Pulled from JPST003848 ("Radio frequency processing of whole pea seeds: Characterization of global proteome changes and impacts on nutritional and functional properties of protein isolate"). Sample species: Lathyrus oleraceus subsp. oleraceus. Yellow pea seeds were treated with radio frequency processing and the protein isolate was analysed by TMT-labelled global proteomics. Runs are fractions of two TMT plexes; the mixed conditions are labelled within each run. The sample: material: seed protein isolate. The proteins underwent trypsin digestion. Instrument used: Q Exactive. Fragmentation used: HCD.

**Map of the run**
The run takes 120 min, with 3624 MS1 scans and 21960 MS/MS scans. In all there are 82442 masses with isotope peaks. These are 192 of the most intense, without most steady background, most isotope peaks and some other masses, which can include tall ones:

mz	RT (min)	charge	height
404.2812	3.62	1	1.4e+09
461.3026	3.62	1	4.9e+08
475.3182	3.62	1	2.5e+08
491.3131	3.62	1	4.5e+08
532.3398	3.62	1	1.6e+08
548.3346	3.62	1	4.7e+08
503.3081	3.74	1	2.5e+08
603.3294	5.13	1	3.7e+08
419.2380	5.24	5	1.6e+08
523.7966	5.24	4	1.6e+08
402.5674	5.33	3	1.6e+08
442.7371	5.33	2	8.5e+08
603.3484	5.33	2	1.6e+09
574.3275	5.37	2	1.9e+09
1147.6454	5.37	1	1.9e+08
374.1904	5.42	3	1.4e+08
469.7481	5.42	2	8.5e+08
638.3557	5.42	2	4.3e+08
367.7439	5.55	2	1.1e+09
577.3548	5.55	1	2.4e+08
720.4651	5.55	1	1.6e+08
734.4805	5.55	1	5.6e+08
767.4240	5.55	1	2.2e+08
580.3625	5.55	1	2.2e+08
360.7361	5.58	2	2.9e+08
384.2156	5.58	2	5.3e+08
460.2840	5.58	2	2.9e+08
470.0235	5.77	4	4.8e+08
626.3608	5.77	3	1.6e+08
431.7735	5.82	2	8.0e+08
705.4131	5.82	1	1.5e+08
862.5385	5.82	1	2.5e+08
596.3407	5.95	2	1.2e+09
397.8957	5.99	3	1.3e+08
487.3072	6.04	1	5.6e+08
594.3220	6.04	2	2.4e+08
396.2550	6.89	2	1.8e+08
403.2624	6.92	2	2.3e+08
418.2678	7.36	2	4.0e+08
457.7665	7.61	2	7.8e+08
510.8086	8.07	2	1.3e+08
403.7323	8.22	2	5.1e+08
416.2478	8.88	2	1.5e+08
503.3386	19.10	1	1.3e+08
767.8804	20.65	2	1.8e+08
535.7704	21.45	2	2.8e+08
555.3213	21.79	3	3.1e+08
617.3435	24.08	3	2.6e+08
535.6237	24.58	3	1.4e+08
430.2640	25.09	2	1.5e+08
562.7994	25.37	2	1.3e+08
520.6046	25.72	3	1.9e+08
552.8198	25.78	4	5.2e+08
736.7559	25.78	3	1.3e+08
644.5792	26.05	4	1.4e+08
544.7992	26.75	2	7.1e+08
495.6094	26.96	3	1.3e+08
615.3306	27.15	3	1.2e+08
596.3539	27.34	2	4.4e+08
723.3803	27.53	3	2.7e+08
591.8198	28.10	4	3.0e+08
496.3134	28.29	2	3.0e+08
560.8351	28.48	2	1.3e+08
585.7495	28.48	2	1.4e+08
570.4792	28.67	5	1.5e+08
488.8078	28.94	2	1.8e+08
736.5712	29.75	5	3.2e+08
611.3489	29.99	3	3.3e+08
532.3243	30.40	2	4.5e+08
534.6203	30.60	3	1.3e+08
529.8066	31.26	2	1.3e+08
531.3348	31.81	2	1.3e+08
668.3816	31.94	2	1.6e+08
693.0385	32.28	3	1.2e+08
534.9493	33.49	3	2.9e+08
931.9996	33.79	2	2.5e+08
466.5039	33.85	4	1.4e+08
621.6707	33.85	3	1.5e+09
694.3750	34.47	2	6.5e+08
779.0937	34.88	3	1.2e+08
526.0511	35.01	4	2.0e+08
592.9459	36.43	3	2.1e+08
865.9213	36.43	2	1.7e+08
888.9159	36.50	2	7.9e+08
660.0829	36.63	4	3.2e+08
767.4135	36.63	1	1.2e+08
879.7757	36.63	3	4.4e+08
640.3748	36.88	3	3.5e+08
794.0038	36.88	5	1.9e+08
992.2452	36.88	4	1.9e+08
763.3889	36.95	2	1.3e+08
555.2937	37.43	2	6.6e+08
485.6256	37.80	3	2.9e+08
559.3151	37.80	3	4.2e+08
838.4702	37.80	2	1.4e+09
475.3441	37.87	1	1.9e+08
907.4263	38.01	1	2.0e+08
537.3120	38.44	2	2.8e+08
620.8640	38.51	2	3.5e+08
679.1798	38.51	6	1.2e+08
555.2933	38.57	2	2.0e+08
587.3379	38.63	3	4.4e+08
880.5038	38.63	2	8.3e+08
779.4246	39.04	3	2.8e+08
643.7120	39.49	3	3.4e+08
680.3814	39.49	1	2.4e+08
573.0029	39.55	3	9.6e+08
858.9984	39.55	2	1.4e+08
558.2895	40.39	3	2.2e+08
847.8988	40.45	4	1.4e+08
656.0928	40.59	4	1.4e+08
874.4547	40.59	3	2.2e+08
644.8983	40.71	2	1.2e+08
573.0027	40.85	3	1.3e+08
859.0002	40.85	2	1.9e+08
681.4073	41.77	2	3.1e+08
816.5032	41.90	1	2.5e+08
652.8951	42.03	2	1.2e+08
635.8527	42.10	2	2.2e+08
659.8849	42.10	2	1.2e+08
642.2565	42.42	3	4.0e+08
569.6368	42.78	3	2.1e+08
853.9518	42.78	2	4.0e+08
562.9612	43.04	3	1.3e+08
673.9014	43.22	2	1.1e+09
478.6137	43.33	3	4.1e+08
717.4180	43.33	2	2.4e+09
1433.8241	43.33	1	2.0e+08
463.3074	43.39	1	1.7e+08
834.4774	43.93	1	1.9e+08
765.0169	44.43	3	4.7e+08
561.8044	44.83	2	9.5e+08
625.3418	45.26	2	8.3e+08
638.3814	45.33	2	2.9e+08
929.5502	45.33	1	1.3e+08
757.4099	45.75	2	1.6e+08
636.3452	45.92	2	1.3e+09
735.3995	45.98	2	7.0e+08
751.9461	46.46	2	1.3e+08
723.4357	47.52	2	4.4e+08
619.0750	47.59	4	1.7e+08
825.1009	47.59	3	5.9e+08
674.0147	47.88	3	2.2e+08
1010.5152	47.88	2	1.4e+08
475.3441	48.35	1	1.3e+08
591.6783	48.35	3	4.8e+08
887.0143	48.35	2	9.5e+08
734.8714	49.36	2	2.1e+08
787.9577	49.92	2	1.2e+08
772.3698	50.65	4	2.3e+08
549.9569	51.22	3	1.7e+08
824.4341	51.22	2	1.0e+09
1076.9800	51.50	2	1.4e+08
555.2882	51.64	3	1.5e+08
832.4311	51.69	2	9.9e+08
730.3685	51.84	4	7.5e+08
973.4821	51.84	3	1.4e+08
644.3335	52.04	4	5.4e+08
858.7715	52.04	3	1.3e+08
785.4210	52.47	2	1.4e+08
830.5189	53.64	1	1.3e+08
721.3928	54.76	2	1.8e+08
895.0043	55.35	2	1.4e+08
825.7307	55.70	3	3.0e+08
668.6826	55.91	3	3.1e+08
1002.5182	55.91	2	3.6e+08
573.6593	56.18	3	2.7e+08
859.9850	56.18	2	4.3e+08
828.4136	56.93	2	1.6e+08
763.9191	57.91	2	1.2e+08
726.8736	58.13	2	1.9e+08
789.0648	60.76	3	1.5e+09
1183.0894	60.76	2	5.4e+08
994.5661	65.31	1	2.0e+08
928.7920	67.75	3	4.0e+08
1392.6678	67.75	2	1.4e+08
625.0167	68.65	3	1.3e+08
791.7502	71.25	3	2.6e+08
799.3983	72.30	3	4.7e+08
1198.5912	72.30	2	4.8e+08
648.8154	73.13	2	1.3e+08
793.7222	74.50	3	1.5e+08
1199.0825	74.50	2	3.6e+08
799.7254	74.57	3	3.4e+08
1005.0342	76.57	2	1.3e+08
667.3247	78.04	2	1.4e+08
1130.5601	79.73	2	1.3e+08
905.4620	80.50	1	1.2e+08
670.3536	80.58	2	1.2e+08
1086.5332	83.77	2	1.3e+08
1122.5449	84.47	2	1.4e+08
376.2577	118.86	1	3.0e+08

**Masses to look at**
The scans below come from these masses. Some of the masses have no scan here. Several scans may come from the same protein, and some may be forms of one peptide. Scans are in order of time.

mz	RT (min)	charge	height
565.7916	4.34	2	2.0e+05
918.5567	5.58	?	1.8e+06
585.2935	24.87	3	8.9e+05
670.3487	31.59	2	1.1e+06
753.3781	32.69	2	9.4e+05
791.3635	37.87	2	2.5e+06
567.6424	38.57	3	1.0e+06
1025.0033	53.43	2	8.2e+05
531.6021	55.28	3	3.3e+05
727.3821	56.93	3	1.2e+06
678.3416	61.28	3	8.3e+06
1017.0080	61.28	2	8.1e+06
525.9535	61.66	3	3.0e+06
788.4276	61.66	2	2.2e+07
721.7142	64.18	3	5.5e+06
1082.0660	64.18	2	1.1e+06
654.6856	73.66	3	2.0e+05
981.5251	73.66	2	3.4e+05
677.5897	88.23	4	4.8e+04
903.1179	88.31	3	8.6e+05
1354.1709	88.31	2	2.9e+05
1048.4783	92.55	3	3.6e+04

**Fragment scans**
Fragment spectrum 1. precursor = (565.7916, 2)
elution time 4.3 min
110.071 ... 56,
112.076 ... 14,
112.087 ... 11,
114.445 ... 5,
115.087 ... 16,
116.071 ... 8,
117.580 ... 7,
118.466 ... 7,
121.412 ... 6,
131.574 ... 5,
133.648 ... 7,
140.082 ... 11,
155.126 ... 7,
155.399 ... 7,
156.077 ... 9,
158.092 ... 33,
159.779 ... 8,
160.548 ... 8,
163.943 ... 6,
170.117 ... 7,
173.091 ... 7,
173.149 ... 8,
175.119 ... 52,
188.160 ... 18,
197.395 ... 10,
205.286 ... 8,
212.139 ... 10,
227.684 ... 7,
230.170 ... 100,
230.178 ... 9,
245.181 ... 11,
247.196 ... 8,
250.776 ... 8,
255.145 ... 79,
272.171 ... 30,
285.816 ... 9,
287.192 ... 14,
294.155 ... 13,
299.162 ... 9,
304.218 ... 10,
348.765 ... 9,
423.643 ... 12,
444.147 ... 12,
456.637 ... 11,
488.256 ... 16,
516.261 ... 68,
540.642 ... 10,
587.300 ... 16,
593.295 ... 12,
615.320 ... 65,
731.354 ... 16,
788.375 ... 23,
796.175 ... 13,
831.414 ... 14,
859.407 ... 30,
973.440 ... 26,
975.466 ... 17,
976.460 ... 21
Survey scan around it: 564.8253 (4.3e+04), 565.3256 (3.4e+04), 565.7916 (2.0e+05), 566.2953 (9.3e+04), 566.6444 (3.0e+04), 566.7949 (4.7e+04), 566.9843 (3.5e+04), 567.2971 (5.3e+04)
Identified fragments: 112.087 [R-NH3 immonium], 158.092 [y1-NH3], 175.119 [y1], 230.170 [whole tag], 255.145 [y2-NH3], 272.171 [y2], 287.192 [b1], 299.162 [y7-H2O++], 516.261 [b3], 587.300 [b4], 615.320 [y7], 731.354 [b6], 788.375 [b7], 831.414 [a8], 859.407 [b8]
Match: (tmt)-GNDAGSGAPR
Conf.: strong
Other candidates: n/a
Source protein: Ubiquitin-like domain-containing protein (KIW84_060017, A0A9D4VZP3)

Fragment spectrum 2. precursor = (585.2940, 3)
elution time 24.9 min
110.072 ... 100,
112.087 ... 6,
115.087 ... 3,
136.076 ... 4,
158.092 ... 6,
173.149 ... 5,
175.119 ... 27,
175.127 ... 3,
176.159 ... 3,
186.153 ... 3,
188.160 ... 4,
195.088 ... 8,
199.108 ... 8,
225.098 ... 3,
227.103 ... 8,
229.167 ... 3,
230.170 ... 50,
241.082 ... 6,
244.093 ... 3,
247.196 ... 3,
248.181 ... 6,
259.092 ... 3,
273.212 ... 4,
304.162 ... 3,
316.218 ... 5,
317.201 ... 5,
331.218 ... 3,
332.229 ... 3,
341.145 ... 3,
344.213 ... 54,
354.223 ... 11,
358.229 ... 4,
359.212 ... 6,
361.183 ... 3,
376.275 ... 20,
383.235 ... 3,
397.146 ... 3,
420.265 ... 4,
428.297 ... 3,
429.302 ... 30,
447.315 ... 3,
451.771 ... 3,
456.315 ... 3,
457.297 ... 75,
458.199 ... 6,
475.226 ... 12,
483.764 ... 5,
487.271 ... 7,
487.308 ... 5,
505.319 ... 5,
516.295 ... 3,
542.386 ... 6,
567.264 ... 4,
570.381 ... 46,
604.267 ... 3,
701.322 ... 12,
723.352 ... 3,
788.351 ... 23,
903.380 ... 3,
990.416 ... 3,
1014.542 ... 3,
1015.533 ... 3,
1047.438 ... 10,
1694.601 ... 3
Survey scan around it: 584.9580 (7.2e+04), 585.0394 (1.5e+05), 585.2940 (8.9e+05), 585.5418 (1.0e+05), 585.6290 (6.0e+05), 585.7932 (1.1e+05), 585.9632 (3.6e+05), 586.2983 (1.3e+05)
Identified fragments: 110.072 [H immonium], 112.087 [R-NH3 immonium], 158.092 [y1-NH3], 175.119 [y1], 195.088 [int. HG], 199.108 [int. PE-CO], 227.103 [int. PE], 230.170 [whole tag], 244.093 [int. EN], 304.162 [y2], 316.218 [a1], 341.145 [int. PEN], 344.213 [b1], 354.223 [b4++], 361.183 [y3], 397.146 [int. HGSD], 429.302 [a2], 457.297 [b2], 458.199 [y4-NH3], 475.226 [y4], 483.764 [b7++], 542.386 [a3], 570.381 [b3], 604.267 [y5], 701.322 [y6], 788.351 [y7], 903.380 [y8], 990.416 [y9], 1047.438 [y10]
Match: (tmt)-NIIHGSDSPENGER
Conf.: very strong
Other candidates: n/a
Source protein: Nucleoside diphosphate kinase 2, chloroplastic (NDPK2, P47923)

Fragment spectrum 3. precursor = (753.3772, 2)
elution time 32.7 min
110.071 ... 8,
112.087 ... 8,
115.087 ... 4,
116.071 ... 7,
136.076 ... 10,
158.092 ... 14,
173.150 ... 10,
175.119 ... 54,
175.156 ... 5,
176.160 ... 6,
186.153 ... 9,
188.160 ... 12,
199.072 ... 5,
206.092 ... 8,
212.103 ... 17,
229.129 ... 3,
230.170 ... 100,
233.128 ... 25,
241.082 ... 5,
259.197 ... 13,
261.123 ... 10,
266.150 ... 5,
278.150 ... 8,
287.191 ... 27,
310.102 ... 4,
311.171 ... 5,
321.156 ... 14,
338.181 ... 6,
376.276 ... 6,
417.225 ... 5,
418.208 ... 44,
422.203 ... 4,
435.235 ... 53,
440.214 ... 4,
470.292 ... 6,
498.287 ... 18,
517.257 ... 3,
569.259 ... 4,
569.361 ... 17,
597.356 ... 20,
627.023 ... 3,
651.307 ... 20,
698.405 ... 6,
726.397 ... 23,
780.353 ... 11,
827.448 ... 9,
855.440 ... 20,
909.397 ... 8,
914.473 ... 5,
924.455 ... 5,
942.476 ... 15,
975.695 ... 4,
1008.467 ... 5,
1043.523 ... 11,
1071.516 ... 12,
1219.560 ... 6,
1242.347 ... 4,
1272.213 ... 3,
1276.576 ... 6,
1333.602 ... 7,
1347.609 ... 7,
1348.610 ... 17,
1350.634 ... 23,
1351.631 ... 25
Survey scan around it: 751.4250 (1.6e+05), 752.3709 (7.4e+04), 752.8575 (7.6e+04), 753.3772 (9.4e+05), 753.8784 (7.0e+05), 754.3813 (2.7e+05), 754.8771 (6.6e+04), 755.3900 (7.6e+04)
Identified fragments: 112.087 [R-NH3 immonium], 136.076 [Y immonium], 158.092 [y1-NH3], 175.119 [y1], 212.103 [int. PN], 230.170 [whole tag], 233.128 [int. PY-CO], 259.197 [a1], 261.123 [int. PY], 287.191 [b1], 311.171 [int. PNV], 321.156 [y2-NH3], 338.181 [y2], 417.225 [y3-H2O], 418.208 [y3-NH3], 435.235 [y3], 440.214 [int. PNVE], 470.292 [a3], 498.287 [b3], 569.259 [int. PNVEE], 569.361 [a4], 597.356 [b4], 651.307 [y5], 698.405 [a5], 726.397 [b5], 780.353 [y6], 827.448 [a6], 855.440 [b6], 909.397 [y7], 914.473 [a7], 924.455 [b7-H2O], 942.476 [b7], 1008.467 [y8], 1043.523 [a8], 1071.516 [b8], 1219.560 [y10]
Match: (tmt)-GPNVEESEPYR
Conf.: very strong
Other candidates: n/a
Source protein: Probable glucan 1,3-alpha-glucosidase (KIW84_051910, A0A9D5AGN1)

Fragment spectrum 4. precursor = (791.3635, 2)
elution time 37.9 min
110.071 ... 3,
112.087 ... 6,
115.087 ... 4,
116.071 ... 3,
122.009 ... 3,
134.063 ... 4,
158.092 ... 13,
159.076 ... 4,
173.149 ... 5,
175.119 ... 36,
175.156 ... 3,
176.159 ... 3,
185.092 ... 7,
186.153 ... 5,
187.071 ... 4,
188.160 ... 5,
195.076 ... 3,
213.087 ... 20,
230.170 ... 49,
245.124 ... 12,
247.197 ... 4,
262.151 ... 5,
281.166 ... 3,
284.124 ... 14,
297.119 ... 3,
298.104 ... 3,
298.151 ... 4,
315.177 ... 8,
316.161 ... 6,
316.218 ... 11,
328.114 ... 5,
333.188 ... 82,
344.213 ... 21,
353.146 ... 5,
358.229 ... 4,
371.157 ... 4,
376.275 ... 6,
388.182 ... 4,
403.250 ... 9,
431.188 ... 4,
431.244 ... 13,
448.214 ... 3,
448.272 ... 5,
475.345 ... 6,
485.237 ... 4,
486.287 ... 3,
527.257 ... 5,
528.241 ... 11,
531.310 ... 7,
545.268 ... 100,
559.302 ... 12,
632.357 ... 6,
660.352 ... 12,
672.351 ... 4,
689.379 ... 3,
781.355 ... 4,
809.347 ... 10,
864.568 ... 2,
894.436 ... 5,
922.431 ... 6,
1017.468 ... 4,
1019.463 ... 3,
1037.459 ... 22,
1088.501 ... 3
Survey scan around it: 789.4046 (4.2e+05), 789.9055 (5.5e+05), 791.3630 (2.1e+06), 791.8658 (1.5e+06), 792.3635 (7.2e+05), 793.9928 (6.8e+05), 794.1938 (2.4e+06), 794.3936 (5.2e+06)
Identified fragments: 112.087 [R-NH3 immonium], 158.092 [y1-NH3], 159.076 [int. AS], 175.119 [y1], 185.092 [int. DP-CO], 187.071 [int. DA], 213.087 [int. DP], 230.170 [whole tag], 245.124 [y2-NH3], 262.151 [y2], 284.124 [int. PDA], 315.177 [y3-H2O], 316.161 [y3-NH3], 316.218 [a1], 328.114 [int. DPD], 333.188 [y3], 344.213 [b1], 371.157 [int. PDAS], 403.250 [a2], 431.188 [y4-NH3], 431.244 [b2], 448.214 [y4], 527.257 [y5-H2O], 528.241 [y5-NH3], 531.310 [a3], 545.268 [y5], 559.302 [b3], 632.357 [a4], 660.352 [b4], 781.355 [a5], 809.347 [b5], 894.436 [a6], 922.431 [b6], 1037.459 [b7]
Match: [+229.1629]-NSQTC[+45.9877]LDPDASR
Conf.: strong
Other candidates: n/a
Source protein: Glucose-1-phosphate adenylyltransferase (KIW84_053106, A0A9D5AFT4)

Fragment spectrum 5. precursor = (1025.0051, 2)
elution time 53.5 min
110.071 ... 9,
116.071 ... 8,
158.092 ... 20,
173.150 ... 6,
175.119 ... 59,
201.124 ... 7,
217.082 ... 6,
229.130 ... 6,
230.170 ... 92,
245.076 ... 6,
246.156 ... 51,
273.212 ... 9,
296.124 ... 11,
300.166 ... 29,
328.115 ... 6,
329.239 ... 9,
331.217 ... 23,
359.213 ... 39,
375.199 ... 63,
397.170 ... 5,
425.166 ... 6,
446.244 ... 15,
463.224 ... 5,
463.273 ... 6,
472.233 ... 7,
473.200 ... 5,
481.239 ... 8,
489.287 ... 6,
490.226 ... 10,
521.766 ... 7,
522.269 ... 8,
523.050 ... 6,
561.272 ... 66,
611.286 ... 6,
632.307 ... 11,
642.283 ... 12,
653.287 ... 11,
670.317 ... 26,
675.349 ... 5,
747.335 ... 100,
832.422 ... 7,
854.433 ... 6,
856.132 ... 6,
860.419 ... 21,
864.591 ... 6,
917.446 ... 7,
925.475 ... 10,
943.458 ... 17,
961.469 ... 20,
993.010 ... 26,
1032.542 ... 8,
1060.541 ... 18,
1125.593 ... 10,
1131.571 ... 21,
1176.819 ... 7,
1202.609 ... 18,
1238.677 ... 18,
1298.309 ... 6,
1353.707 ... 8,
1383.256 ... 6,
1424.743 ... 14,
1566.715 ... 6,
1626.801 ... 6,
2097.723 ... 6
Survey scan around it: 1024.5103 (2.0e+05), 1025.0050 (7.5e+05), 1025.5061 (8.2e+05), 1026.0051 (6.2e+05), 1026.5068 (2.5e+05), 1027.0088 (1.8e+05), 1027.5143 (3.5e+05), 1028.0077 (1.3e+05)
Identified fragments: 158.092 [y1-NH3], 175.119 [y1], 201.124 [int. TV], 217.082 [int. DE-CO], 229.130 [y2-NH3], 230.170 [whole tag], 245.076 [int. DE], 246.156 [y2], 331.217 [a1], 359.213 [b1], 375.199 [y3], 446.244 [b2], 473.200 [y4-NH3], 490.226 [y4], 561.272 [b3], 632.307 [b4], 670.317 [y6-CH4SO], 747.335 [b5], 832.422 [a6], 854.433 [y8-CH4SO], 860.419 [b6], 925.475 [y9-CH4SO], 943.458 [b7-H2O], 961.469 [b7], 993.010 [parent-CH4SO++], 1032.542 [a8], 1060.541 [b8], 1125.593 [y11-CH4SO], 1131.571 [b9], 1202.609 [b10], 1238.677 [y12-CH4SO], 1353.707 [y13-CH4SO], 1424.743 [y14-CH4SO], 1626.801 [y16-CH4SO]
Match: (tmt)-ESDADITVAALPM(ox)DEAR
Conf.: strong
Other candidates: (tmt)-ESDADITVASLPMDEAR, very weak
The fragments do not clearly separate these candidates.
Source protein: Glucose-1-phosphate adenylyltransferase (KIW84_053106, A0A9D5AFT4)

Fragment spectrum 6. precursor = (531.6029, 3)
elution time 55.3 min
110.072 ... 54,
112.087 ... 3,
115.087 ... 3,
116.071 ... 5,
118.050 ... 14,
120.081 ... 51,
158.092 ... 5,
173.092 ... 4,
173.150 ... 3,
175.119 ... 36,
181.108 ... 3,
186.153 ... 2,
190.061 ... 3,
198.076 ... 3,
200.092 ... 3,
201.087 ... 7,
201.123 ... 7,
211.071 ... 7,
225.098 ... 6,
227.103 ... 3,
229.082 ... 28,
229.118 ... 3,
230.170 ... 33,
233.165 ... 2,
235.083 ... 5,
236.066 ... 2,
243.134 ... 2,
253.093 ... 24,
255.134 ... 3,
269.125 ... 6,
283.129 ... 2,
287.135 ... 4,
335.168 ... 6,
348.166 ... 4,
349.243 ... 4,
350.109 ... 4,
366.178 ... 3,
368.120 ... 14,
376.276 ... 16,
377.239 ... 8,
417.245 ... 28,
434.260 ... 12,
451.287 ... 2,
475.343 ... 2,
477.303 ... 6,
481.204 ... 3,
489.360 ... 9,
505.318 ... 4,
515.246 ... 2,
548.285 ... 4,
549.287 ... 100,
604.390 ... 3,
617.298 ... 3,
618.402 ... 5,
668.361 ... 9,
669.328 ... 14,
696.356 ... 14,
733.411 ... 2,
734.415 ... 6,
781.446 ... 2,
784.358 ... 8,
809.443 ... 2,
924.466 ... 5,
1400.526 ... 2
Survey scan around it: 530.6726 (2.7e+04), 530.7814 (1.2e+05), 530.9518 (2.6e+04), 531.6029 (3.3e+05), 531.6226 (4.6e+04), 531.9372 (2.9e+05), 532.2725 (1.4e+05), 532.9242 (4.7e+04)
Identified fragments: 110.072 [H immonium], 112.087 [R-NH3 immonium], 120.081 [F immonium], 158.092 [y1-NH3], 175.119 [y1], 201.123 [int. ID-CO], 225.098 [int. DH-CO], 229.118 [int. ID], 230.170 [whole tag], 243.134 [int. IE], 253.093 [int. DH], 287.135 [y2-NH3], 335.168 [y5++], 349.243 [a1], 366.178 [int. IDH], 368.120 [int. DHD], 377.239 [b1], 417.245 [y3], 434.260 [b2], 481.204 [int. IDHD], 515.246 [y4-NH3], 549.287 [b3], 668.361 [a4], 669.328 [y5], 696.356 [b4], 781.446 [a5], 784.358 [y6], 809.443 [b5], 924.466 [b6]
Match: (tmt)-FGDFIDHDIER
Conf.: very strong
Other candidates: n/a
Source protein: Annexin (KIW84_070014, A0A9D4VGM5)

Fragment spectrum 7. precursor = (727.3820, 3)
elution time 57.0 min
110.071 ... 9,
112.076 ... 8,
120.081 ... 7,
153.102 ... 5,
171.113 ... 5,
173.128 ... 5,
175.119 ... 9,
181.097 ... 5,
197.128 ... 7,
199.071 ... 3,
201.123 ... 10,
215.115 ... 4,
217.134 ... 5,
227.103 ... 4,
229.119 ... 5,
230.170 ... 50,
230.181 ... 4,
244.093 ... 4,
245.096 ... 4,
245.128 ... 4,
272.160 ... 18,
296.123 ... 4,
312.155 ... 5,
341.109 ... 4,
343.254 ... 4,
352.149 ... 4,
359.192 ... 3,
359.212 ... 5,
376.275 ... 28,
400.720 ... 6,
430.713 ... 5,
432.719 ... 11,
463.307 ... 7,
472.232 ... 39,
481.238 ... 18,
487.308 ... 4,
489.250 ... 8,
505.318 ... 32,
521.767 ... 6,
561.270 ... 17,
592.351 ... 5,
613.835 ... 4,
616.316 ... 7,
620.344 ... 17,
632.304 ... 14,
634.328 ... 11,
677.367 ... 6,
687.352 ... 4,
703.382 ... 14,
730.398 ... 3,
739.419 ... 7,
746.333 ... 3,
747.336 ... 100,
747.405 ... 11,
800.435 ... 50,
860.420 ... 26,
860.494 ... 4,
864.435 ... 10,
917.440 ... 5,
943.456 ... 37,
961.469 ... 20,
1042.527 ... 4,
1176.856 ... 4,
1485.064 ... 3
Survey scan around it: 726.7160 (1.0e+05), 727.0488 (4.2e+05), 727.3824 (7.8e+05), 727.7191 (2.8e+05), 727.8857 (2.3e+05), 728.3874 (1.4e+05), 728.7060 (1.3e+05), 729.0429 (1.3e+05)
Identified fragments: 171.113 [int. VA], 173.128 [int. TV-CO], 201.123 [int. TV], 229.119 [int. DI], 230.170 [whole tag], 245.096 [int. PM(ox)], 272.160 [int. TVA], 359.212 [b1], 376.275 [y1], 400.720 [y5-CH4SO++], 432.719 [y5++], 487.308 [y2-H2O], 505.318 [y2], 561.270 [b3], 620.344 [y3], 632.304 [b4], 703.382 [y4-CH4SO], 747.336 [b5], 800.435 [y5-CH4SO], 860.420 [b6], 864.435 [y5], 943.456 [b7-H2O], 961.469 [b7], 1042.527 [b8-H2O]
Match: (tmt)-ESDADITVAALPM(ox)DEK(tmt) with an M+1 precursor
Conf.: strong
Other candidates: (tmt)-ESDADITVAALP(ox)MDEK(tmt) with an M+1 precursor, very weak
The peaks do not settle the modification site.
Source protein: a variant or close relative of Glucose-1-phosphate adenylyltransferase (KIW84_053106, A0A9D5AFT4)

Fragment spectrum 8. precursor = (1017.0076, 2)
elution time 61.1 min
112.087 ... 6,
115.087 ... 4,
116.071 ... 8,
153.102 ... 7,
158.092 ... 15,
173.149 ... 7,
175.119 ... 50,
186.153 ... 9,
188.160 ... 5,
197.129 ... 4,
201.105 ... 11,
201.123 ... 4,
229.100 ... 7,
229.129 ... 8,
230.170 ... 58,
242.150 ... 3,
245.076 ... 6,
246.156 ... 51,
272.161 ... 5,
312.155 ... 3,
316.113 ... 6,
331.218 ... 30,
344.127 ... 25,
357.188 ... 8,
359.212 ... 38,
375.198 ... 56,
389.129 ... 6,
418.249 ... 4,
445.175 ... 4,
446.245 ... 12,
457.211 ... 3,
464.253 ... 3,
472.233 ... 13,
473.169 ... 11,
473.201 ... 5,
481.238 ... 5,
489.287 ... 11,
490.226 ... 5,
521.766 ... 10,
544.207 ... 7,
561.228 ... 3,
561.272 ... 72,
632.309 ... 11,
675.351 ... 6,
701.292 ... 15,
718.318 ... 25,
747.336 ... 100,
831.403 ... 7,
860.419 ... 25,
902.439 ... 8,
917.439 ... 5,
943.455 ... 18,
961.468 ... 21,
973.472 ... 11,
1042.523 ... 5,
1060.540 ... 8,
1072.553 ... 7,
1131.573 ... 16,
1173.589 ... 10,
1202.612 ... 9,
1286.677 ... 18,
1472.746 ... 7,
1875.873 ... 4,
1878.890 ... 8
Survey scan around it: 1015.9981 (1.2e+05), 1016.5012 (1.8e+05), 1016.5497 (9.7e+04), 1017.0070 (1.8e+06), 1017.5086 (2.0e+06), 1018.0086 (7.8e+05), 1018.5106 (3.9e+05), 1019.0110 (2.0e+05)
Against scan 5, this peptide measures about 16.00 Da lighter. The peaks in common include that scan's b7, b8, b9, b10, y1, y2, y3 and y4.
Identified fragments: 112.087 [R-NH3 immonium], 158.092 [y1-NH3], 175.119 [y1], 201.105 [int. PM-CO], 201.123 [int. TV], 229.100 [int. PM], 229.129 [y2-NH3], 230.170 [whole tag], 242.150 [int. VAA], 245.076 [int. DE], 246.156 [y2], 272.161 [int. TVA], 316.113 [int. DEA], 331.218 [a1], 344.127 [int. PMD], 357.188 [y3-H2O], 359.212 [b1], 375.198 [y3], 389.129 [int. SDAD], 418.249 [a2], 446.245 [b2], 457.211 [int. LPMD], 473.169 [int. PMDE], 473.201 [y4-NH3], 490.226 [y4], 544.207 [int. PMDEA], 561.272 [b3], 632.309 [b4], 701.292 [y6-NH3], 718.318 [y6], 747.336 [b5], 831.403 [y7], 860.419 [b6], 902.439 [y8], 943.455 [b7-H2O], 961.468 [b7], 973.472 [y9], 1042.523 [b8-H2O], 1060.540 [b8], 1072.553 [y10], 1131.573 [b9], 1173.589 [y11], 1202.612 [b10], 1286.677 [y12], 1472.746 [y14]
Match: (tmt)-ESDADITVAALPMDEAR
Conf.: very strong
Other candidates: n/a
Source protein: Glucose-1-phosphate adenylyltransferase (KIW84_053106, A0A9D5AFT4)

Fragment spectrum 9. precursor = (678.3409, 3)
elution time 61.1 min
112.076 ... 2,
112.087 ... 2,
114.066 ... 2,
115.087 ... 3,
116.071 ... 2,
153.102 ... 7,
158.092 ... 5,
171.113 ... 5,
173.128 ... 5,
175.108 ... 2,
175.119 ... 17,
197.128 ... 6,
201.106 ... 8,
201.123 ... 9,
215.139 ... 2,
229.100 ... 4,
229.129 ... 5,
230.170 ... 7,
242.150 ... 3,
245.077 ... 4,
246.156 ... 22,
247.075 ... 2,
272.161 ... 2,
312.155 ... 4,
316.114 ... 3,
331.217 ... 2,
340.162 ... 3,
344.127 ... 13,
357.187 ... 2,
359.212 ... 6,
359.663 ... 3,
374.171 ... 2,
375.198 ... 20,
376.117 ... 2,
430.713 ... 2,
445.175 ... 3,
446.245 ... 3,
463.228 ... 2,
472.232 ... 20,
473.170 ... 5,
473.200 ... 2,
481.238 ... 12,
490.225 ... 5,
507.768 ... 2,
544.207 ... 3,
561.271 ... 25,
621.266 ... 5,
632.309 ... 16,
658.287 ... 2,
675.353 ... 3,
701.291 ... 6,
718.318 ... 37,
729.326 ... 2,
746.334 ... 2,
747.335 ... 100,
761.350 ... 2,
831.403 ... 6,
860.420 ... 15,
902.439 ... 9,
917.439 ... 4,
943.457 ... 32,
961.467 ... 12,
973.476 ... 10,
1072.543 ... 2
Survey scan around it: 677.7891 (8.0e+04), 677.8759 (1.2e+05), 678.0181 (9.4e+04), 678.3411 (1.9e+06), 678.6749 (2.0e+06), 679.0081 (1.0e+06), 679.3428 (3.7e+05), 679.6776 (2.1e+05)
The same neutral mass as scan 8, in a different charge state and at about the same time. Recurring here: that scan's y2, y3, y4, y6, y7, y8, y9 and y10.
Identified fragments: 112.087 [R-NH3 immonium], 158.092 [y1-NH3], 171.113 [int. VA], 173.128 [int. TV-CO], 175.119 [y1], 197.128 [int. IT-H2O], 201.106 [int. PM-CO], 201.123 [int. TV], 215.139 [int. IT], 229.100 [int. PM], 229.129 [y2-NH3], 230.170 [whole tag], 242.150 [int. VAA], 245.077 [int. DE], 246.156 [y2], 247.075 [int. MD], 272.161 [int. TVA], 316.114 [int. DEA], 331.217 [a1], 344.127 [int. PMD], 357.187 [y3-H2O], 359.212 [b1], 359.663 [y6++], 375.198 [y3], 376.117 [int. MDE], 446.245 [b2], 473.170 [int. PMDE], 473.200 [y4-NH3], 490.225 [y4], 544.207 [int. PMDEA], 561.271 [b3], 621.266 [y5], 632.309 [b4], 701.291 [y6-NH3], 718.318 [y6], 729.326 [b5-H2O], 747.335 [b5], 831.403 [y7], 860.420 [b6], 902.439 [y8], 943.457 [b7-H2O], 961.467 [b7], 973.476 [y9], 1072.543 [y10]
Match: (tmt)-ESDADITVAALPMDEAR
Conf.: very strong
Other candidates: n/a
Source protein: Glucose-1-phosphate adenylyltransferase (KIW84_053106, A0A9D5AFT4)

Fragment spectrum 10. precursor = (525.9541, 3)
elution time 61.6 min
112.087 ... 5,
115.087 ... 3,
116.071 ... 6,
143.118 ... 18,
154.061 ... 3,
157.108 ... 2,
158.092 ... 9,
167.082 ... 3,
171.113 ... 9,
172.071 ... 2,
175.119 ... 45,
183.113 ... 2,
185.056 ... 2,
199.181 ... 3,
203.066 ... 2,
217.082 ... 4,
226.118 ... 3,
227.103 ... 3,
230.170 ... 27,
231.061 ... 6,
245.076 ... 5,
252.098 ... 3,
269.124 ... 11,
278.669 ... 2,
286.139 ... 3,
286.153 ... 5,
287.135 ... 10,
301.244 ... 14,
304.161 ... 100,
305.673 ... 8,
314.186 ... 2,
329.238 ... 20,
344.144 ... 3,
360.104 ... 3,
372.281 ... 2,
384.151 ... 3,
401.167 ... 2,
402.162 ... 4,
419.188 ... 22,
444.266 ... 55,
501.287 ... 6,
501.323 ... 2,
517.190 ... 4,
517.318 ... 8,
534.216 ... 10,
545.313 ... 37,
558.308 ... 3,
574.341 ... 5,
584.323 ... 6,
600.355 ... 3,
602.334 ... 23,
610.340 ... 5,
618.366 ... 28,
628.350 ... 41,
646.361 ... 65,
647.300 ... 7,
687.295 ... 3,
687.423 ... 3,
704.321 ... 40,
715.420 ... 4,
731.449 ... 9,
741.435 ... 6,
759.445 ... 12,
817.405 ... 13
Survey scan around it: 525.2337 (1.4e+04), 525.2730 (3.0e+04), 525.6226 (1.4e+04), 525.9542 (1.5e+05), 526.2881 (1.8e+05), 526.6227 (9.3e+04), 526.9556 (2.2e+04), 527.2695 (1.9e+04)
Identified fragments: 112.087 [R-NH3 immonium], 143.118 [int. LG-CO], 157.108 [y1-H2O], 158.092 [y1-NH3], 171.113 [int. LG], 175.119 [y1], 203.066 [int. DD-CO], 217.082 [int. DT], 230.170 [whole tag], 231.061 [int. DD], 245.076 [int. DE], 286.139 [int. GLD], 286.153 [y2-H2O], 287.135 [y2-NH3], 301.244 [a1], 304.161 [y2], 329.238 [b1], 344.144 [int. LDD], 360.104 [int. DDE], 401.167 [int. GLDD], 402.162 [y3-NH3], 419.188 [y3], 444.266 [b2], 517.190 [y4-NH3], 517.318 [a3], 534.216 [y4], 545.313 [b3], 618.366 [a4], 628.350 [b4-H2O], 646.361 [b4], 647.300 [y5], 687.295 [y6-NH3], 704.321 [y6], 731.449 [a5], 741.435 [b5-H2O], 759.445 [b5], 817.405 [y7]
Match: (tmt)-VDTTILGLDDER
Conf.: very strong
Other candidates: n/a
Source protein: Glucose-1-phosphate adenylyltransferase (KIW84_053106, A0A9D5AFT4)

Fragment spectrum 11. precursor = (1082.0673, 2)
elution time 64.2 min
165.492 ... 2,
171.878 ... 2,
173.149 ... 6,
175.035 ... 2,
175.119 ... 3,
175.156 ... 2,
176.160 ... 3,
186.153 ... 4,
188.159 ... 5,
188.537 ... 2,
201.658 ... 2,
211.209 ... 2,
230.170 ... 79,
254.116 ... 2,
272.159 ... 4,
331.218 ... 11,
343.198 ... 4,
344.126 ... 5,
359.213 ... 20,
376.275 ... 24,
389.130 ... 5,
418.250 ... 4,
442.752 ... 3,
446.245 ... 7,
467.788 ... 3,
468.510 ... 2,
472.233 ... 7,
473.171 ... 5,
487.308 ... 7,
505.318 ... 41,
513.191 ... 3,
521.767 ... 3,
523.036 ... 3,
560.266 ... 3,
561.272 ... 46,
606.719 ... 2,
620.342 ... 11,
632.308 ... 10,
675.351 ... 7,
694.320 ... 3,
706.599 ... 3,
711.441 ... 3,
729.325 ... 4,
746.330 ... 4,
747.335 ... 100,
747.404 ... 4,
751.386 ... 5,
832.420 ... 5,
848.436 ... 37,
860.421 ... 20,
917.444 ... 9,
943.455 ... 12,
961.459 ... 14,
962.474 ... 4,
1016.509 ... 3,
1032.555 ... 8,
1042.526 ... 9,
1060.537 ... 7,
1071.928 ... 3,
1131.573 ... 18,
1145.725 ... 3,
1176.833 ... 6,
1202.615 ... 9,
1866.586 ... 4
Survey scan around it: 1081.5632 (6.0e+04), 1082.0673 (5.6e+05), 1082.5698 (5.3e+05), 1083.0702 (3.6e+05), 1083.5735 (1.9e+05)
Identified fragments: 230.170 [whole tag], 272.159 [int. TVA], 331.218 [a1], 343.198 [int. TVAA], 344.126 [int. PMD], 359.213 [b1], 376.275 [y1], 389.130 [int. SDAD], 418.250 [a2], 446.245 [b2], 473.171 [int. PMDE], 487.308 [y2-H2O], 505.318 [y2], 561.272 [b3], 620.342 [y3], 632.308 [b4], 729.325 [b5-H2O], 747.335 [b5], 751.386 [y4], 832.420 [a6], 848.436 [y5], 860.421 [b6], 943.455 [b7-H2O], 961.459 [b7], 1032.555 [y7], 1042.526 [b8-H2O], 1060.537 [b8], 1131.573 [b9], 1202.615 [b10]
Match: (tmt)-ESDADITVAALPMDEK(tmt)
Conf.: very strong
Other candidates: n/a
Source protein: a variant or close relative of Glucose-1-phosphate adenylyltransferase (KIW84_053106, A0A9D5AFT4)

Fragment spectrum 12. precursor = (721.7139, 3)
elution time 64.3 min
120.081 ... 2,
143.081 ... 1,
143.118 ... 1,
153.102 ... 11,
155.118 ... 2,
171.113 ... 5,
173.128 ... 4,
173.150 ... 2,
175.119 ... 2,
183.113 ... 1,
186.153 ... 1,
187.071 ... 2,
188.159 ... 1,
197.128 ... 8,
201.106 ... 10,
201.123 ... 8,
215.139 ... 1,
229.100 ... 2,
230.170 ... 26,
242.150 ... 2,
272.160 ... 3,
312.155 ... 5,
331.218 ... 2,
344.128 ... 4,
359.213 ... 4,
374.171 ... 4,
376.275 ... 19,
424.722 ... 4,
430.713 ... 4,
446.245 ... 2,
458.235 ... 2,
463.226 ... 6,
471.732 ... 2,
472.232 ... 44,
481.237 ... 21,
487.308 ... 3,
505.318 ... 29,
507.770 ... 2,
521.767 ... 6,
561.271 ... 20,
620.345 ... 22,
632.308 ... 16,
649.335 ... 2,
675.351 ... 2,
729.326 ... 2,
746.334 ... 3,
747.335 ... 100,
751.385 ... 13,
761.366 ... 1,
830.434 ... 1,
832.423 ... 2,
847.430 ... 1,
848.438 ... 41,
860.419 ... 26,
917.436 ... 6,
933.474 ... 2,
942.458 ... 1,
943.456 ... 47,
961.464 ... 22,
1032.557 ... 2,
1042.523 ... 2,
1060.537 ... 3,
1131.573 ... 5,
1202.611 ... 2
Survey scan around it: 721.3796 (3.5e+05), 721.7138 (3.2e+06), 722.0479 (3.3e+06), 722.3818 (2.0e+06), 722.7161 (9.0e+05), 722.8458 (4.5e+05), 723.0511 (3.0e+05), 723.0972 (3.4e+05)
Same neutral mass as scan 11, at another charge and at about the same time. The peaks in common include that scan's b9, b10, y1, y2, y3, y4, y5 and y7.
Identified fragments: 143.081 [int. AA], 143.118 [int. VA-CO], 171.113 [int. VA], 173.128 [int. TV-CO], 183.113 [int. TV-H2O], 187.071 [int. DA], 197.128 [int. IT-H2O], 201.106 [int. PM-CO], 201.123 [int. TV], 215.139 [int. IT], 229.100 [int. PM], 230.170 [whole tag], 242.150 [int. VAA], 272.160 [int. TVA], 331.218 [a1], 344.128 [int. PMD], 359.213 [b1], 376.275 [y1], 424.722 [y5++], 446.245 [b2], 487.308 [y2-H2O], 505.318 [y2], 561.271 [b3], 620.345 [y3], 632.308 [b4], 729.326 [b5-H2O], 747.335 [b5], 751.385 [y4], 830.434 [y5-H2O], 832.423 [a6], 848.438 [y5], 860.419 [b6], 933.474 [a7], 943.456 [b7-H2O], 961.464 [b7], 1032.557 [y7], 1042.523 [b8-H2O], 1060.537 [b8], 1131.573 [b9], 1202.611 [b10]
Match: (tmt)-ESDADITVAALPMDEK(tmt)
Conf.: very strong
Other candidates: n/a
Source protein: a variant or close relative of Glucose-1-phosphate adenylyltransferase (KIW84_053106, A0A9D5AFT4)

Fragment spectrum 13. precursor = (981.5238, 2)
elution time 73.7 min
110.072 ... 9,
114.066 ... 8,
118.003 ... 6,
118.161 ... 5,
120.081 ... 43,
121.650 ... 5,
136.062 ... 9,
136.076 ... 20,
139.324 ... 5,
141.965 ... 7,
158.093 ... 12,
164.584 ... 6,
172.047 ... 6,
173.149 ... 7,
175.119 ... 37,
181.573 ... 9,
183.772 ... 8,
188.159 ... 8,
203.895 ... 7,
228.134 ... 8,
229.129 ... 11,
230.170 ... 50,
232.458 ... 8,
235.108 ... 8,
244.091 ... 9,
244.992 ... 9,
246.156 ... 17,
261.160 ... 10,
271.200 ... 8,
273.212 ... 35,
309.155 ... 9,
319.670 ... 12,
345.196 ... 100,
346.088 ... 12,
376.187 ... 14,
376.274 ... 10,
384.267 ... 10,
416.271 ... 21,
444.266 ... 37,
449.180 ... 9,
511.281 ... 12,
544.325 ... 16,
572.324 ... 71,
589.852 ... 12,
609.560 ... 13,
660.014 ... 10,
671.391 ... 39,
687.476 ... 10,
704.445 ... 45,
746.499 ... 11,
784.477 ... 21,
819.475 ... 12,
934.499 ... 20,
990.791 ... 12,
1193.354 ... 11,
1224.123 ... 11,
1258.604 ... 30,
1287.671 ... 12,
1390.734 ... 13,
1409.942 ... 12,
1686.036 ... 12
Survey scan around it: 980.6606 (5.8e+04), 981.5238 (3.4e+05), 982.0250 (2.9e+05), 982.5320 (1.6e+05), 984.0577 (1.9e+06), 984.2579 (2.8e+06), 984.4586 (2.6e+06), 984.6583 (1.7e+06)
Identified fragments: 120.081 [F immonium], 158.093 [y1-NH3], 175.119 [y1], 228.134 [int. VQ], 229.129 [y2-NH3], 230.170 [whole tag], 246.156 [y2], 261.160 [int. FI], 345.196 [b1], 346.088 [int. DDD], 376.187 [int. DFI], 416.271 [a2], 444.266 [b2], 544.325 [a3], 572.324 [b3], 671.391 [b4], 704.445 [y6], 784.477 [b5], 819.475 [y7], 934.499 [y8], 1258.604 [b9]
Match: (tmt)-DVQVLEDDDFIVVAR
Conf.: very strong
Other candidates: n/a
Source protein: 4-hydroxy-tetrahydrodipicolinate synthase (KIW84_044989, A0A9D4XHV2)

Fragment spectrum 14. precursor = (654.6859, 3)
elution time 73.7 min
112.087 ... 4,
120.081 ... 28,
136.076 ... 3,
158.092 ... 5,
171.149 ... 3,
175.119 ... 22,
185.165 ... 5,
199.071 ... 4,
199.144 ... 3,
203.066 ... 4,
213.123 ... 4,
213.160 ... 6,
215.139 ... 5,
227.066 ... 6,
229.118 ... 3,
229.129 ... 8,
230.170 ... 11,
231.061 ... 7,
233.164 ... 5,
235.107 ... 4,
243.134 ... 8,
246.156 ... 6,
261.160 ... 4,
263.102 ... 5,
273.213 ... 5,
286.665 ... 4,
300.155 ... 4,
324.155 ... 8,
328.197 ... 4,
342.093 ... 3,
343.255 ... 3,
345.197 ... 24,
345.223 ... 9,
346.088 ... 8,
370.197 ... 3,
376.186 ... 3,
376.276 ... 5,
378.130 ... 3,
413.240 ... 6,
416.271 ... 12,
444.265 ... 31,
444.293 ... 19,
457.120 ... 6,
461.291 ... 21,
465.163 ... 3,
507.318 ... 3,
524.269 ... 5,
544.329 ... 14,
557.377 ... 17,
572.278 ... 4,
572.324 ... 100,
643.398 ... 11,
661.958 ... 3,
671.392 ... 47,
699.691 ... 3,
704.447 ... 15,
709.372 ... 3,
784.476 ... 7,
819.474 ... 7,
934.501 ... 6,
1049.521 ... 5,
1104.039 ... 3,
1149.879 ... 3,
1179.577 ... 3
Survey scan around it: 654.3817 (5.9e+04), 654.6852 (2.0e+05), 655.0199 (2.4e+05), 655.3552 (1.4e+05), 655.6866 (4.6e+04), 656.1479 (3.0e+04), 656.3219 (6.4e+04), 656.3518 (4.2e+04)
Same neutral mass as scan 13, in a different charge state and at about the same time. Recurring here: that scan's b3, b4, b5, y1, y2, y6, y7 and y8.
Identified fragments: 112.087 [R-NH3 immonium], 120.081 [F immonium], 158.092 [y1-NH3], 171.149 [int. VV-CO], 175.119 [y1], 185.165 [int. VL-CO], 199.144 [int. VV], 203.066 [int. DD-CO], 213.160 [int. VL], 215.139 [int. LE-CO], 229.129 [y2-NH3], 230.170 [whole tag], 231.061 [int. DD], 233.164 [int. FI-CO], 235.107 [int. DF-CO], 243.134 [int. LE], 246.156 [y2], 261.160 [int. FI], 263.102 [int. DF], 328.197 [y3-NH3], 345.197 [b1], 345.223 [y3], 346.088 [int. DDD], 376.186 [int. DFI], 378.130 [int. DDF], 416.271 [a2], 444.265 [b2], 444.293 [y4], 544.329 [a3], 557.377 [y5], 572.324 [b3], 643.398 [a4], 671.392 [b4], 704.447 [y6], 784.476 [b5], 819.474 [y7], 934.501 [y8], 1049.521 [y9]
Match: (tmt)-DVQVLEDDDFIVVAR
Conf.: very strong
Other candidates: n/a
Source protein: 4-hydroxy-tetrahydrodipicolinate synthase (KIW84_044989, A0A9D4XHV2)

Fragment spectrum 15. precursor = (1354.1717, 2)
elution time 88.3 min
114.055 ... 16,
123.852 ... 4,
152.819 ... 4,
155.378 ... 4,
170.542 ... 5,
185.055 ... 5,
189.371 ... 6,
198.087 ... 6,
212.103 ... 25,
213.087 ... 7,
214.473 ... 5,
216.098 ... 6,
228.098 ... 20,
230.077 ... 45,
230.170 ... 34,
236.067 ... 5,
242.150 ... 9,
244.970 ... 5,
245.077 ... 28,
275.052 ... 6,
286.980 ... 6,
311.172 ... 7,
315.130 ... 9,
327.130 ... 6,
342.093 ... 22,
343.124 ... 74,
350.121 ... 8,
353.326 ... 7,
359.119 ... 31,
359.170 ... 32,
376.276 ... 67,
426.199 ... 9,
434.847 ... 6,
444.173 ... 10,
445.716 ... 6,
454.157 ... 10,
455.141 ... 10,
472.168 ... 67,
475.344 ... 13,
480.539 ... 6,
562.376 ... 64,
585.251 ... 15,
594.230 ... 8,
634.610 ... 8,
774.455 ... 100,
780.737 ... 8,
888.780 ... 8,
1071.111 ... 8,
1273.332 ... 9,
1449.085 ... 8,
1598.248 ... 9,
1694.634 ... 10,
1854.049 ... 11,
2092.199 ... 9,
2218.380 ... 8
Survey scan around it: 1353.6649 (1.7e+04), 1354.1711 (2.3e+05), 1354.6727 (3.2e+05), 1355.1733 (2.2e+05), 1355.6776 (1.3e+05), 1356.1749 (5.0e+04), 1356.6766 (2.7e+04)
Identified fragments: 114.055 [b1], 198.087 [int. QS-H2O], 212.103 [int. PN], 213.087 [int. DP], 216.098 [int. QS], 228.098 [b2], 230.077 [int. ND], 230.170 [whole tag], 242.150 [int. LQ], 245.077 [int. DE], 315.130 [a3], 327.130 [int. DPN], 343.124 [b3], 359.119 [int. NDE], 359.170 [int. PNF], 376.276 [y1], 444.173 [a4], 454.157 [b4-H2O], 455.141 [b4-NH3], 472.168 [b4], 475.344 [y2], 562.376 [y3], 585.251 [b5], 774.455 [y5]
Match: (ac)-ANDELQSLDLGYDPNFVPDSVK(tmt)
Conf.: strong
Other candidates: n/a
Source protein: Eukaryotic translation initiation factor 3 subunit L (KIW84_050768, A0A9D5ACW5)

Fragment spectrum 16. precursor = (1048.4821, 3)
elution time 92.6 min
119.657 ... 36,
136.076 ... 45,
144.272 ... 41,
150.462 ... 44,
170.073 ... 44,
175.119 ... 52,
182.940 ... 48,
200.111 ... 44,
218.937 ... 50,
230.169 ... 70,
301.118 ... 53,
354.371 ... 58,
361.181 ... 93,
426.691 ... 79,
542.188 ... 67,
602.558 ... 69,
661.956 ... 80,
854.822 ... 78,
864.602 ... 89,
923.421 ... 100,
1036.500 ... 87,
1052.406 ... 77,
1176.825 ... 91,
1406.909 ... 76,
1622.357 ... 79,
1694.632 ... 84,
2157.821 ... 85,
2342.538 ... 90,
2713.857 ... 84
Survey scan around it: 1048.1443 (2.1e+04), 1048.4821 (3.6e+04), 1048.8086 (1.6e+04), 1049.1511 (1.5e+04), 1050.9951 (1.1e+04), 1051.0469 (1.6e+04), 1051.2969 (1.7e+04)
Identified fragments: 136.076 [Y immonium], 175.119 [y1], 230.169 [whole tag], 361.181 [y3], 923.421 [b7], 1036.500 [b8]
Match: [+229.1629]-SC[+45.9877]ISEGAIIEDTLLM[+15.9949]GADYYETDADR with an M+1 precursor
Conf.: weak
Other candidates: n/a
Source protein: Glucose-1-phosphate adenylyltransferase (KIW84_053106, A0A9D5AFT4), if the peptide is right

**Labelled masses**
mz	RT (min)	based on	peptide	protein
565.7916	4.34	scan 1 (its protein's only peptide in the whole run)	(tmt)-GNDAGSGAPR	Ubiquitin-like domain-containing protein (A0A9D4VZP3) (rests on one peptide)
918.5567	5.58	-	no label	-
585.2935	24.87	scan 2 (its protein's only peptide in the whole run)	(tmt)-NIIHGSDSPENGER	NDPK2 (rests on one peptide)
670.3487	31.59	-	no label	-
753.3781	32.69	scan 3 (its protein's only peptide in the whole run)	(tmt)-GPNVEESEPYR	Probable glucan 1,3-alpha-glucosidase (A0A9D5AGN1) (rests on one peptide)
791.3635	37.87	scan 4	[+229.1629]-NSQTC[+45.9877]LDPDASR	Glucose-1-phosphate adenylyltransferase (A0A9D5AFT4)
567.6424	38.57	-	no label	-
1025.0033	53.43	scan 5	(tmt)-ESDADITVAALPM(ox)DEAR	Glucose-1-phosphate adenylyltransferase (A0A9D5AFT4)
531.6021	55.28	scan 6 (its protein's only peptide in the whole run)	(tmt)-FGDFIDHDIER	Annexin (A0A9D4VGM5) (rests on one peptide)
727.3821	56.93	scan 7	(tmt)-ESDADITVAALPM(ox)DEK(tmt) with an M+1 precursor (site uncertain)	a variant or close relative of Glucose-1-phosphate adenylyltransferase (A0A9D5AFT4)
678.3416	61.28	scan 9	(tmt)-ESDADITVAALPMDEAR	Glucose-1-phosphate adenylyltransferase (A0A9D5AFT4)
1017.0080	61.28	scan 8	(tmt)-ESDADITVAALPMDEAR	Glucose-1-phosphate adenylyltransferase (A0A9D5AFT4)
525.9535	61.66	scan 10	(tmt)-VDTTILGLDDER	Glucose-1-phosphate adenylyltransferase (A0A9D5AFT4)
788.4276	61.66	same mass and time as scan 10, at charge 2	(tmt)-VDTTILGLDDER	Glucose-1-phosphate adenylyltransferase (A0A9D5AFT4)
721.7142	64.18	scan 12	(tmt)-ESDADITVAALPMDEK(tmt)	a variant or close relative of Glucose-1-phosphate adenylyltransferase (A0A9D5AFT4)
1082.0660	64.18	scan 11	(tmt)-ESDADITVAALPMDEK(tmt)	a variant or close relative of Glucose-1-phosphate adenylyltransferase (A0A9D5AFT4)
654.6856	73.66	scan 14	(tmt)-DVQVLEDDDFIVVAR	4-hydroxy-tetrahydrodipicolinate synthase (A0A9D4XHV2)
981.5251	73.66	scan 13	(tmt)-DVQVLEDDDFIVVAR	4-hydroxy-tetrahydrodipicolinate synthase (A0A9D4XHV2)
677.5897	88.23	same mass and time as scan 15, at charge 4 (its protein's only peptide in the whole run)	(ac)-ANDELQSLDLGYDPNFVPDSVK(tmt)	Eukaryotic translation initiation factor 3 subunit L (A0A9D5ACW5) (rests on one peptide)
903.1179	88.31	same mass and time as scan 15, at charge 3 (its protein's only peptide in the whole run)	(ac)-ANDELQSLDLGYDPNFVPDSVK(tmt)	Eukaryotic translation initiation factor 3 subunit L (A0A9D5ACW5) (rests on one peptide)
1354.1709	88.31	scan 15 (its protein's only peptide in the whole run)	(ac)-ANDELQSLDLGYDPNFVPDSVK(tmt)	Eukaryotic translation initiation factor 3 subunit L (A0A9D5ACW5) (rests on one peptide)
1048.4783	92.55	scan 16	[+229.1629]-SC[+45.9877]ISEGAIIEDTLLM[+15.9949]GADYYETDADR with an M+1 precursor (uncertain)	Glucose-1-phosphate adenylyltransferase (A0A9D5AFT4), if the peptide is right

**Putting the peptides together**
- Scans 4, 5, 7, 8, 9, 10, 11 and 12: 4 peptides of Glucose-1-phosphate adenylyltransferase (KIW84_053106, A0A9D5AFT4) or of its close relatives. Scan 16 may belong here too.